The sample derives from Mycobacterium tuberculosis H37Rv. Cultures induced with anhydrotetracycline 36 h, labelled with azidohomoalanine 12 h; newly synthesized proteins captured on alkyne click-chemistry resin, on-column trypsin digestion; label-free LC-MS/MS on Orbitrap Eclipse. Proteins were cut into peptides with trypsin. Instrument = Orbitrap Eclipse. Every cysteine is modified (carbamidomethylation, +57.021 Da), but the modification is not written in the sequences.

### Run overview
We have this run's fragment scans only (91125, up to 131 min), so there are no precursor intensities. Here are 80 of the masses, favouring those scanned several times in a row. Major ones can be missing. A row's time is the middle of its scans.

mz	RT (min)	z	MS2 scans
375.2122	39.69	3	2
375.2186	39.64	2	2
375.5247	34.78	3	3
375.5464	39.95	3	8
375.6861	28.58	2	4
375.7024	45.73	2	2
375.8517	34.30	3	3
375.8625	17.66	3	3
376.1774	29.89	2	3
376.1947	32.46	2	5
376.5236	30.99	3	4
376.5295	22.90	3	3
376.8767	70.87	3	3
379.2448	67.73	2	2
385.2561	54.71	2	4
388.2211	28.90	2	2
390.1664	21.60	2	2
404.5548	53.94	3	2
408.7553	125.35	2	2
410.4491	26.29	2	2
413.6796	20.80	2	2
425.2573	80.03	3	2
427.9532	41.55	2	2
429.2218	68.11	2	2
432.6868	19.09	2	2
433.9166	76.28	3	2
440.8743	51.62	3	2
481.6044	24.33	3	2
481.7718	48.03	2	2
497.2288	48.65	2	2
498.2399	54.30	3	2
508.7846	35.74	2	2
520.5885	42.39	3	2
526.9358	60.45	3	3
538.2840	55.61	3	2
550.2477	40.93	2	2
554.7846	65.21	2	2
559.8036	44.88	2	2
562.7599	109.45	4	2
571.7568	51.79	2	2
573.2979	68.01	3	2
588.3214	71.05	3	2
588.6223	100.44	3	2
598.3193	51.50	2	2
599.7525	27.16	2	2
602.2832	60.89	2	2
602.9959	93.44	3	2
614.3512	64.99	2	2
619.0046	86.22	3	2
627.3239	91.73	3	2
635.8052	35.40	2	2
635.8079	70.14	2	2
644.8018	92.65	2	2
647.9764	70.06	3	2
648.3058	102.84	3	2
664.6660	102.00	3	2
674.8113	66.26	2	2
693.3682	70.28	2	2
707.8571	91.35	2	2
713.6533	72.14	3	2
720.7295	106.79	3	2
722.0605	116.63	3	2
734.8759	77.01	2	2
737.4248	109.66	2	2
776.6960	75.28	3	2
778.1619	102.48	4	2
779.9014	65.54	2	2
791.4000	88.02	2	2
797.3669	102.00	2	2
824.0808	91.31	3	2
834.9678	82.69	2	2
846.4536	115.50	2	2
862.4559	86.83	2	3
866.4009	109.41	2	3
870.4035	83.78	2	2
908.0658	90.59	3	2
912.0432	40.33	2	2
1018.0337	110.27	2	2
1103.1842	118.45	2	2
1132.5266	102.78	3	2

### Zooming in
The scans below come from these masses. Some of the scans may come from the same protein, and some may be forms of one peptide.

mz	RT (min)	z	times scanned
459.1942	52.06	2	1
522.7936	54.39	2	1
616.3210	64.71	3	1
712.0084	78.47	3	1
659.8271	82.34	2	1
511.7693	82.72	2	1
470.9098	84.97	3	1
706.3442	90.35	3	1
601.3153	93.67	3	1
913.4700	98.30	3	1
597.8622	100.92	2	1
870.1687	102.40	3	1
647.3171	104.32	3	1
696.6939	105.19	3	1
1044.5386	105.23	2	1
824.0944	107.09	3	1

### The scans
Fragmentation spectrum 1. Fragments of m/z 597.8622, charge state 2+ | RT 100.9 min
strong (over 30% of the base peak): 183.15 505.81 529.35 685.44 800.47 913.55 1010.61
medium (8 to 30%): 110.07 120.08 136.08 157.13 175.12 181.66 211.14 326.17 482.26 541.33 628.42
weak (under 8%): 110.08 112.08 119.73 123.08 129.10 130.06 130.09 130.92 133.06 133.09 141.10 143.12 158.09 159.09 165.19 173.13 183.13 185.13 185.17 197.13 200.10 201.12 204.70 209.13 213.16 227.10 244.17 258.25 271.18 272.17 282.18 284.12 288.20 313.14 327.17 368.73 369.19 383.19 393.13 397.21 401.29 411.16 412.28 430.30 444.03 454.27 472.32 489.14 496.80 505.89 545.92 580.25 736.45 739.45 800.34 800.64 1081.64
Plausible peptides: {"IAPLDGVGALLR": "high, 99%"}
Annotation:
- a2, 157.13
- y1-NH3, 158.09
- y1, 175.12
- int. PL-CO, 183.15
- b2, 185.13
- int. PL, 211.14
- y2-NH3, 271.18
- b3, 282.18
- y2, 288.20
- int. PLD, 326.17
- int. PLDG, 383.19
- int. APLD, 397.21
- y3, 401.29
- y4, 472.32
- int. PLDGV, 482.26
- y10-H2O²⁺, 496.80
- y10²⁺, 505.81
- y5, 529.35
- y11²⁺, 541.33
- y6, 628.42
- y7, 685.44
- y8, 800.47
- y9, 913.55
- y10, 1010.61
- y11, 1081.64

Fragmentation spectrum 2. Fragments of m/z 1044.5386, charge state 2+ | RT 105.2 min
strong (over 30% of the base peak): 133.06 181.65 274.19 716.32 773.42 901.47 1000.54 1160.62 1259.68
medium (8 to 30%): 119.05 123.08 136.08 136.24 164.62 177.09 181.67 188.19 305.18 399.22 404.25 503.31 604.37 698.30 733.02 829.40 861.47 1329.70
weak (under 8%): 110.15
Plausible peptides: {"DGDVDTLIVGELGEATVVTGK": "fairly high, 90%"}
Annotation:
- y3, 305.18
- y4, 404.25
- y5, 503.31
- y6, 604.37
- b7-H2O, 698.30
- b7, 716.32
- b8, 829.40
- y9, 861.47
- y12, 1160.62
- y13, 1259.68
Probable co-eluting peptide: LGIDPFDDTLVQPSSIDVR, 2+, precursor 1044.04. Ions: y2 274.19, b4 399.22, y7 773.42, y9 1000.54, y12 1329.70

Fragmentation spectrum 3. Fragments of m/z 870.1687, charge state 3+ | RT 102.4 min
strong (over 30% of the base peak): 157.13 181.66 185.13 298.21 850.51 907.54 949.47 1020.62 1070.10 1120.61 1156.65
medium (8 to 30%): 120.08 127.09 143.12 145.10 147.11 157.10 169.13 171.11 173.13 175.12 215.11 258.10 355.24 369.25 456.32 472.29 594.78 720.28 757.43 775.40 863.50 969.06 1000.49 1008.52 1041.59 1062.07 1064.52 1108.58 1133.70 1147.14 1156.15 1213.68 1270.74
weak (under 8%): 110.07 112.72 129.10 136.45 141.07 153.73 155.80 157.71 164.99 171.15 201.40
Plausible peptides: {"ALIATGEQVLVNEHLIGPPPATVIR": "high, 99%"}
Annotation:
- imm. H, 110.07
- int. IG-CO, 143.12
- a2, 157.13
- int. IG, 171.11
- y1, 175.12
- b2, 185.13
- b3, 298.21
- b4, 369.25
- y14²⁺, 757.43
- y8, 850.51
- y16²⁺, 863.50
- y9, 907.54
- y10, 1020.62
- y19²⁺, 1041.59
- y20²⁺, 1070.10
- y21²⁺, 1120.61
- y11, 1133.70
- y22-H2O²⁺, 1147.14
- y22²⁺, 1156.15
- y22²⁺ 13C, 1156.65

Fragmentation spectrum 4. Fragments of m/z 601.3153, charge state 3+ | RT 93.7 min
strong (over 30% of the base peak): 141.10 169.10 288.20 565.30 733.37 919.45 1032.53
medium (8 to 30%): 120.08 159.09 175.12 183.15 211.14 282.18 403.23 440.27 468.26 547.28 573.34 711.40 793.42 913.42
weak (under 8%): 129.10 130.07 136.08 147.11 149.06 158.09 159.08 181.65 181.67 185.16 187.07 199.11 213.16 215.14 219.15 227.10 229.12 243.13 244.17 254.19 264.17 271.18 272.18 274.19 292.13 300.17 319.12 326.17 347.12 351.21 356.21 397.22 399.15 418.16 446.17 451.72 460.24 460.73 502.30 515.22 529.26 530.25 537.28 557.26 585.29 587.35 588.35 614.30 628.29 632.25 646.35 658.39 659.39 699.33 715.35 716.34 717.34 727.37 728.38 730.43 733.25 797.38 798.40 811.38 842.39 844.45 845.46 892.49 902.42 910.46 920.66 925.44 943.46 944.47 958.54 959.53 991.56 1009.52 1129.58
Plausible peptides: {"LVDAADPEVVFVSGEVR": "fairly high, 90%"}
Annotation:
- imm. F, 120.08
- y1-NH3, 158.09
- y1, 175.12
- a2, 185.16
- b2, 213.16
- y2, 274.19
- y3, 403.23
- y5-NH3, 530.25
- y5, 547.28
- b6, 585.29
- y6, 646.35
- y7, 793.42
- b8, 811.38
- y8, 892.49
- b9, 910.46
- y9, 991.56
- b10, 1009.52
Probable co-eluting peptide: APLWCAVDLR, 2+, precursor 600.81. Ions: b2 169.10, b3 282.18, y2 288.20, b4 468.26, y4 502.30, y5 573.34, b5 628.29, b6 699.33, y6 733.37, b7 798.40, b8 913.42, y7 919.45, y8 1032.53, y9 1129.58

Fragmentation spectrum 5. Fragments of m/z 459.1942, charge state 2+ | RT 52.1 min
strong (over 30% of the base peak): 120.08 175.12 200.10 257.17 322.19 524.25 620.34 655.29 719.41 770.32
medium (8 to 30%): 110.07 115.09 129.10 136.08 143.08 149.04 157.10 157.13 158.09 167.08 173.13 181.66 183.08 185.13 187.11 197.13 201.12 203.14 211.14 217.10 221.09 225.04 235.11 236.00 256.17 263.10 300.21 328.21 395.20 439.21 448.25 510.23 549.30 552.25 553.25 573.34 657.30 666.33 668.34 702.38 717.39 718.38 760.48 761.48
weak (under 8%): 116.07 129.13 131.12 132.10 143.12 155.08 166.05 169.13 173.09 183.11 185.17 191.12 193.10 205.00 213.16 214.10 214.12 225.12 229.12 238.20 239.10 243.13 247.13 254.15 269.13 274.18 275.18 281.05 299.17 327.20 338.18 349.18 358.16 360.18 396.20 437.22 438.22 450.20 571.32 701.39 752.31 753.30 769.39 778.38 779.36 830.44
Plausible peptides: {"FDMGYER": "fairly high, 95%"}
Annotation:
- imm. F, 120.08
- imm. Y, 136.08
- y1-NH3, 158.09
- y1, 175.12
- a2, 235.11
- b2, 263.10
- y3-NH3, 450.20
- y4, 524.25
- y5, 655.29
- y6-H2O, 752.31
- y6-NH3, 753.30
- y6, 770.32

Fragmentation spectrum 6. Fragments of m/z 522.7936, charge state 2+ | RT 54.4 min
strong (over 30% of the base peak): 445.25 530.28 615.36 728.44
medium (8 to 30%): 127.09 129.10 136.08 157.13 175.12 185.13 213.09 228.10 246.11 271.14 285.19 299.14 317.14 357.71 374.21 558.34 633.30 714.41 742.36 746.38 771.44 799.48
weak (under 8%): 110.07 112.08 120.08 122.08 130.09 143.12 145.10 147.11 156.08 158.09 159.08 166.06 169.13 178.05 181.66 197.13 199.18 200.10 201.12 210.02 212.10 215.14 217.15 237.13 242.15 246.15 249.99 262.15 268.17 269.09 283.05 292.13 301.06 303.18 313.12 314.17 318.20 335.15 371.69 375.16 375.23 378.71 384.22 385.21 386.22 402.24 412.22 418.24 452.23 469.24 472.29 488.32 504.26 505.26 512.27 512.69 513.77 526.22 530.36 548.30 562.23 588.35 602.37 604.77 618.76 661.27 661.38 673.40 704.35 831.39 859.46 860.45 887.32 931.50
Plausible peptides: {"SGTALGLAAAGR": "high, 99%"}
Annotation:
- y1-NH3, 158.09
- y1, 175.12
- int. AAG, 200.10
- b3-H2O, 228.10
- int. ALG, 242.15
- b3, 246.11
- int. AAAG, 271.14
- b4-H2O, 299.14
- y3, 303.18
- b4, 317.14
- y4, 374.21
- b5-H2O, 412.22
- y5, 445.25
- b6-H2O, 469.24
- y6, 558.34
- y7, 615.36
- y8, 728.44
- y9, 799.48

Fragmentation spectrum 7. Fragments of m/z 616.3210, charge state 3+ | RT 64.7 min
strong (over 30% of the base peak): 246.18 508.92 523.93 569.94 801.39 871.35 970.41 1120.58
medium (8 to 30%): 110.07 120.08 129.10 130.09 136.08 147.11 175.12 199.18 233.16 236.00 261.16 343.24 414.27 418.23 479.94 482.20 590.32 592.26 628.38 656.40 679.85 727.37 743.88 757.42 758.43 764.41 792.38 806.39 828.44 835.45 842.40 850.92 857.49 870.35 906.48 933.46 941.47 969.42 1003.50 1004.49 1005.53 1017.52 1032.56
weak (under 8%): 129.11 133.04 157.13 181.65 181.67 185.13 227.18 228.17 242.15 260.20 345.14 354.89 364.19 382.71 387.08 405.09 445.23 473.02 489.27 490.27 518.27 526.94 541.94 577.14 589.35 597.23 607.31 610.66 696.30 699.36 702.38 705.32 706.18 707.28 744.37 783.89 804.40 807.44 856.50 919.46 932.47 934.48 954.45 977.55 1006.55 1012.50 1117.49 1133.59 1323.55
Plausible peptides: {"RPTYVFAAVDHTGADVK": "high, 99%"}
Annotation:
- imm. H, 110.07
- imm. F, 120.08
- y1-H2O, 129.10
- a1, 129.11
- y1-NH3, 130.09
- imm. Y, 136.08
- y1, 147.11
- int. AAV, 242.15
- y2, 246.18
- int. TGAD, 345.14
- y7²⁺, 364.19
- b6²⁺, 382.71
- b7²⁺, 418.23
- b8-NH3²⁺, 445.23
- y5, 489.27
- b4, 518.27
- y6, 590.32
- b12²⁺, 679.85
- b13-H2O²⁺, 699.36
- y7, 727.37
- b14²⁺, 743.88
- b6, 764.41
- b15-H2O²⁺, 792.38
- b15²⁺, 801.39
- b7, 835.45
- y8, 842.40
- b16²⁺, 850.92
- b8, 906.48
- y9, 941.47
- y10, 1012.50
- b10, 1120.58

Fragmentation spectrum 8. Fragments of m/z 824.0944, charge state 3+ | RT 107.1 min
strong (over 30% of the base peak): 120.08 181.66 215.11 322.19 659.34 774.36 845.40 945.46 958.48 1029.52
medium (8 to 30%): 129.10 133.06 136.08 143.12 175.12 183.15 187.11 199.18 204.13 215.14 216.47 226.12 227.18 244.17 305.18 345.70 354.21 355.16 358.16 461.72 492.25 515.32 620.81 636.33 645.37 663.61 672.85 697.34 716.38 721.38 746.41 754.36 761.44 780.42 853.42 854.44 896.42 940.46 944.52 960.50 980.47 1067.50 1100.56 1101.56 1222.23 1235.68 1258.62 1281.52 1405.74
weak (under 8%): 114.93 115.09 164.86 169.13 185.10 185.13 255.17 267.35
Plausible peptides: {"GIPQKPMDGVSFIAALADPAADTGK": "fairly high, 90%"}
Annotation:
- imm. F, 120.08
- y1-H2O, 129.10
- a2, 143.12
- y2-NH3, 187.11
- y2, 204.13
- y3, 305.18
- int. PQK, 354.21
- int. ADPA, 355.16
- b12-NH3²⁺, 620.81
- y7, 659.34
- int. PQKPMD, 697.34
- b14²⁺, 721.38
- y8, 774.36
- y9, 845.40
- y10-H2O, 940.46
- y10, 958.48
- y11, 1029.52
- y12, 1100.56
- y12 13C, 1101.56

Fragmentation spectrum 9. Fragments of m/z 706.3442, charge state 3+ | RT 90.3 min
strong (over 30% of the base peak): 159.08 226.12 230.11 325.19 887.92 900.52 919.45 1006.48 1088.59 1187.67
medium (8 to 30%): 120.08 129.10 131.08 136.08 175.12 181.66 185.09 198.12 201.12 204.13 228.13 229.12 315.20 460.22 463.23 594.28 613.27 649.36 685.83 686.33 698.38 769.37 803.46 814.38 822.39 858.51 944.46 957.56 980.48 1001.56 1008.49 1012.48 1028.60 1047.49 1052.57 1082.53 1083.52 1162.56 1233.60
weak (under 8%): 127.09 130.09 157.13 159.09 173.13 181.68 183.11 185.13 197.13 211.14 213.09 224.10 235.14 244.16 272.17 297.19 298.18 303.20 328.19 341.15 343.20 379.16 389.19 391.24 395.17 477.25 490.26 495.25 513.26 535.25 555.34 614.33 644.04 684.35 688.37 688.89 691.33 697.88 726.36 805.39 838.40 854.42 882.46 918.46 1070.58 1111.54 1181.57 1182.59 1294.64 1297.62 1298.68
Plausible peptides: {"TGALFAADHAGVSPDIMCVGK": "high, 99%"}
Annotation:
- imm. F, 120.08
- y1-H2O, 129.10
- y1-NH3, 130.09
- a2, 131.08
- b2, 159.08
- y2, 204.13
- int. AGV, 228.13
- b3, 230.11
- y3, 303.20
- a4, 315.20
- b4-H2O, 325.19
- b4, 343.20
- int. AADH, 395.17
- y8²⁺, 460.22
- y4, 463.23
- b5, 490.26
- y5, 594.28
- b7-H2O, 614.33
- y13²⁺, 685.83
- y13²⁺ 13C, 686.33
- y16-H2O²⁺, 805.39
- y16²⁺, 814.38
- y7, 822.39
- y17²⁺, 887.92
- y8, 919.45
- y18²⁺, 944.46
- y9, 1006.48
- y20²⁺, 1008.49
- b11, 1012.48
- b12, 1111.54
- y11, 1162.56
- y12, 1233.60

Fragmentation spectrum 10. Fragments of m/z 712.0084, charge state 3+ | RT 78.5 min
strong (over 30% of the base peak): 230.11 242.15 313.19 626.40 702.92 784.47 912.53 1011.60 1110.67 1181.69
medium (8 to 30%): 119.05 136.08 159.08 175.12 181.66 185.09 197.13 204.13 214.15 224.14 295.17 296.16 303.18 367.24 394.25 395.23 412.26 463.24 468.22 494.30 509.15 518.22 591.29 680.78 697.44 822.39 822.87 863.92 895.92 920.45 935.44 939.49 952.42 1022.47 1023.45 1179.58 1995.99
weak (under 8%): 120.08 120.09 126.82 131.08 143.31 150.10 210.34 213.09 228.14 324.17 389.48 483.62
Plausible peptides: {"TGALFAADHAGVSPDIM[Oxidation]CVGK with an M+1 precursor": "fairly high, 90%"}
Annotation:
- imm. F, 120.08
- a2, 131.08
- b2, 159.08
- y2, 204.13
- b3, 230.11
- y4, 463.24
- y8²⁺, 468.22
- y16²⁺, 822.39
- y17-CH4SO²⁺, 863.92
- y17²⁺, 895.92
- y8, 935.44
- y9, 1022.47

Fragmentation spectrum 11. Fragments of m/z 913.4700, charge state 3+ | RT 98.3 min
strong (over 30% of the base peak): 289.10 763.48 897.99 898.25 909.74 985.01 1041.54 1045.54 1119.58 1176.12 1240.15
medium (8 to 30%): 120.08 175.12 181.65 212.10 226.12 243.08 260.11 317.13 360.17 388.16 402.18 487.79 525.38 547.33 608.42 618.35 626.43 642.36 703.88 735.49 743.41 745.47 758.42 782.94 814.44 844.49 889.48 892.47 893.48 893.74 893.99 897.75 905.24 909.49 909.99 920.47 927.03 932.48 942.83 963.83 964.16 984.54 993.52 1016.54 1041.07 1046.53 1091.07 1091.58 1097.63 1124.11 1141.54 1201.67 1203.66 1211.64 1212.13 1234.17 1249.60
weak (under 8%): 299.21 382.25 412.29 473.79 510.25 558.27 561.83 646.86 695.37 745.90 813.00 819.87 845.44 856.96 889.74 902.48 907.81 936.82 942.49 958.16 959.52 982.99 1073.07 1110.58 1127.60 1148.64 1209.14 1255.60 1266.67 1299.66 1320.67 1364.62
Plausible peptides: {"VCGAIGVIECDRPVDLAVATPAALDR": "high, 99%"}
Annotation:
- y1, 175.12
- b2, 260.11
- int. CGA, 289.10
- b3, 317.13
- a4, 360.17
- b4, 388.16
- int. CGAI, 402.18
- b6, 558.27
- y6, 642.36
- y7, 743.41
- y15²⁺, 782.94
- y8, 814.44
- precursor-NH3³⁺, 907.81
- y17²⁺, 920.47
- y10, 984.54
- y18²⁺, 985.01
- y19²⁺, 1041.54
- y20²⁺, 1091.07
- y11, 1097.63
- y21-H2O²⁺, 1110.58
- y21²⁺, 1119.58
- y22²⁺, 1176.12
- y23²⁺, 1211.64
- y24²⁺, 1240.15

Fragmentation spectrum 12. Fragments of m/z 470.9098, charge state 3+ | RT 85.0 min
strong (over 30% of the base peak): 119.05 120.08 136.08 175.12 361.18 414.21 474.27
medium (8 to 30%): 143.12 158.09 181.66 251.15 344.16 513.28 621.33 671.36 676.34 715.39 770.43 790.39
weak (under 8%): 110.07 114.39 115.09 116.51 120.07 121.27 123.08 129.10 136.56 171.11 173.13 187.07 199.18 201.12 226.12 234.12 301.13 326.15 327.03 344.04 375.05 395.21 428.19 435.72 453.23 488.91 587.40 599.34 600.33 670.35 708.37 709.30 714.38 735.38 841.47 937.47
Plausible peptides: {"LHYVYNFLGER": "high, 99%"}
Annotation:
- imm. H, 110.07
- imm. F, 120.08
- imm. Y, 136.08
- int. LG-CO, 143.12
- y1-NH3, 158.09
- int. LG, 171.11
- y1, 175.12
- int. GE, 187.07
- b2, 251.15
- int. HY, 301.13
- y3-NH3, 344.16
- y3, 361.18
- b3, 414.21
- y4, 474.27
- b4, 513.28
- y5, 621.33
- b5, 676.34
- y6, 735.38
- b6, 790.39

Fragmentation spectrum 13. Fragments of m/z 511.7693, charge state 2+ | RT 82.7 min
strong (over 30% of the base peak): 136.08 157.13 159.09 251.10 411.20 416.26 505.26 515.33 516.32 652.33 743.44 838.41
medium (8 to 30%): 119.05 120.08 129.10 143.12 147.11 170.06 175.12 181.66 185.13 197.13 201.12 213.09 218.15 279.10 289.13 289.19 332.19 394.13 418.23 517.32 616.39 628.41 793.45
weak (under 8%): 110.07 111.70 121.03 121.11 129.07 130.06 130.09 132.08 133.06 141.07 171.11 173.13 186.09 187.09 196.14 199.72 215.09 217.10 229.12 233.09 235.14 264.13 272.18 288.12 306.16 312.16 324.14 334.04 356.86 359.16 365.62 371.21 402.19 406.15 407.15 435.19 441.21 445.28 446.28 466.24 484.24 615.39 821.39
Plausible peptides: {"ALWFSEAAK": "high, 99%"}
Annotation:
- imm. F, 120.08
- y1-H2O, 129.10
- y1-NH3, 130.09
- y1, 147.11
- a2, 157.13
- imm. W, 159.09
- b2, 185.13
- y2-NH3, 201.12
- y2, 218.15
- int. SEA, 288.12
- y3, 289.19
- int. SEAA, 359.16
- b3, 371.21
- y7-NH3²⁺, 411.20
- y4, 418.23
- int. FSEA, 435.19
- y5, 505.26
- y6, 652.33
- y7-NH3, 821.39
- y7, 838.41

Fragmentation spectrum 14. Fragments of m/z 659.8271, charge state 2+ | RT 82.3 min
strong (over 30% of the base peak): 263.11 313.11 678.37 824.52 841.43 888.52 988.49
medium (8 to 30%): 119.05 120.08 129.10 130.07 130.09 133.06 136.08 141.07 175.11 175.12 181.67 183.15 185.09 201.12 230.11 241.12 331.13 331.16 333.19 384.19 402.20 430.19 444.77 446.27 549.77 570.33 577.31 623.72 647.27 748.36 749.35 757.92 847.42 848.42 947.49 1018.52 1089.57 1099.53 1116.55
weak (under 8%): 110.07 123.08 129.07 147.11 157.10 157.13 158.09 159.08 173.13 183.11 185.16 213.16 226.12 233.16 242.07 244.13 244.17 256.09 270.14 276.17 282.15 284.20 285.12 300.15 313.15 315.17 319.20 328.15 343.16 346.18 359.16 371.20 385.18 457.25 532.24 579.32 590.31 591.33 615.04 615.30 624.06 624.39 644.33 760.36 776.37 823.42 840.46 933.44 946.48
Plausible peptides: {"TTQFYTMLGTR": "high, 99%"}
Annotation:
- imm. F, 120.08
- imm. Y, 136.08
- y1-NH3, 158.09
- a2, 175.11
- y1, 175.12
- b2-H2O, 185.09
- y2, 276.17
- b3-H2O, 313.15
- b3, 331.16
- y3, 333.19
- y4, 446.27
- y9-H2O²⁺, 549.77
- y5, 577.31
- y6, 678.37
- y7-H2O, 823.42
- y7, 841.43
- y8, 988.49
- y9-NH3, 1099.53
- y9, 1116.55

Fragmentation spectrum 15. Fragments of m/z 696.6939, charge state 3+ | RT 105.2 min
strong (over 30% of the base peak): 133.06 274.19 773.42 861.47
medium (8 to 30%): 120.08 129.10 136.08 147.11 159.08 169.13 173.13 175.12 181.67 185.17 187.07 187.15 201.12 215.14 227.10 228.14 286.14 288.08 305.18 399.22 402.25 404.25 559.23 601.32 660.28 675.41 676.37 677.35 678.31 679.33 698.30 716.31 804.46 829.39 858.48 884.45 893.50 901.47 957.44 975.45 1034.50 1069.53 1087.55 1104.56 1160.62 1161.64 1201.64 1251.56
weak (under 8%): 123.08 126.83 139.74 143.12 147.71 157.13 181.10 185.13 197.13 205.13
Same neutral mass as scan 2, at another charge and at about the same time. Shared peaks include that scan's b7, b8, y3, y4, y9 and y12.
Plausible peptides: {"DGDVDTLIVGELGEATVVTGK": "high, 99%"}
Annotation:
- y1-H2O, 129.10
- y1, 147.11
- b3, 288.08
- y3, 305.18
- int. IVGE, 399.22
- y4, 404.25
- y7, 675.41
- b7-H2O, 698.30
- b7, 716.31
- y8, 804.46
- b8, 829.39
- y9, 861.47
- y12, 1160.62

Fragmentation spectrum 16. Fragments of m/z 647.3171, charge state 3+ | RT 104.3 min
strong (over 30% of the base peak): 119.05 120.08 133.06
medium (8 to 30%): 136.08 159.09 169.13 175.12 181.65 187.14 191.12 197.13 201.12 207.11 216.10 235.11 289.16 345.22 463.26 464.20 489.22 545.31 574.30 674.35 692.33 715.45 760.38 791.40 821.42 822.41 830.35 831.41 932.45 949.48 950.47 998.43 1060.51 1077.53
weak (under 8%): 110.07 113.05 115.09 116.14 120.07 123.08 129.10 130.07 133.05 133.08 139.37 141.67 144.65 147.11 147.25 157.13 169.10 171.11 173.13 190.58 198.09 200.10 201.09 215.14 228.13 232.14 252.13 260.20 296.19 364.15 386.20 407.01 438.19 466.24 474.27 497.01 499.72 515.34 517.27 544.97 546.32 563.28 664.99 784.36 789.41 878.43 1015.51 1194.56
Plausible peptides: {"YAEITN[Deamidated]VAQQFEAEIGR": "low, 60%", "YAEITNVAQ[Deamidated]QFEAEIGR": "very low, 15%", "YAEITNVAQQFEAEIGR with an M+1 precursor": "very low, 10%"}
Either deamidation, or the instrument picked a heavier isotope.
Annotation, taking the likeliest candidate:
- imm. F, 120.08
- imm. Y, 136.08
- y1, 175.12
- a2, 207.11
- y2, 232.14
- b2, 235.11
- y3, 345.22
- b3, 364.15
- y8-H2O²⁺, 466.24
- y4, 474.27
- y5, 545.31
- y6, 674.35
- y7, 821.42
- y8-NH3, 932.45
- y8, 949.48
- y9-NH3, 1060.51
- y9, 1077.53

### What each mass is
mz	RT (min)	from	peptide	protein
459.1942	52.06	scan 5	FDMGYER	atsA
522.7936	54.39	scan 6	SGTALGLAAAGR	Methyltransferase domain-containing protein (O05796)
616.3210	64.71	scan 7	RPTYVFAAVDHTGADVK	Rv2629
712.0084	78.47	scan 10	TGALFAADHAGVSPDIM[Oxidation]CVGK with an M+1 precursor	bioA
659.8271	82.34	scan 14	TTQFYTMLGTR	atsA
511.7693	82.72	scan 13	ALWFSEAAK	atsA
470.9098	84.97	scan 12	LHYVYNFLGER	atsA
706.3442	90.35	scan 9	TGALFAADHAGVSPDIMCVGK	bioA
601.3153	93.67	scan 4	LVDAADPEVVFVSGEVR	Rv2629
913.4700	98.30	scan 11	VCGAIGVIECDRPVDLAVATPAALDR	bioA
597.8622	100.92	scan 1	IAPLDGVGALLR	Rv2629
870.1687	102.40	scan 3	ALIATGEQVLVNEHLIGPPPATVIR	Rv2629
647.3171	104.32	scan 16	YAEITN[Deamidated]VAQQFEAEIGR (uncertain)	Rv2629
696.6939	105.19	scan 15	DGDVDTLIVGELGEATVVTGK	Rv2629
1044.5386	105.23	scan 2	DGDVDTLIVGELGEATVVTGK	Rv2629
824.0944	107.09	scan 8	GIPQKPMDGVSFIAALADPAADTGK	atsA

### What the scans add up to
- Scans 1, 2, 3, 4, 7, 15 and 16: 6 peptides of Uncharacterized protein Rv2629 (Rv2629, P9WL63). These scans cover residues 75-99, 116-132, 187-203, 250-266, 284-304 and 351-362 of its 374 residues.
- Scans 5, 8, 12, 13 and 14: 5 peptides of Possible arylsulfatase AtsA (Aryl-sulfate sulphohydrolase) (Arylsulphatase) (atsA, P95059). These scans cover residues 253-259, 474-509, 565-573 and 660-670 of its 787 residues.
- Scans 9, 10 and 11: 2 peptides of Adenosylmethionine-8-amino-7-oxononanoate aminotransferase (bioA, P9WQ81). These scans cover residues 263-283 and 370-395 of its 437 residues.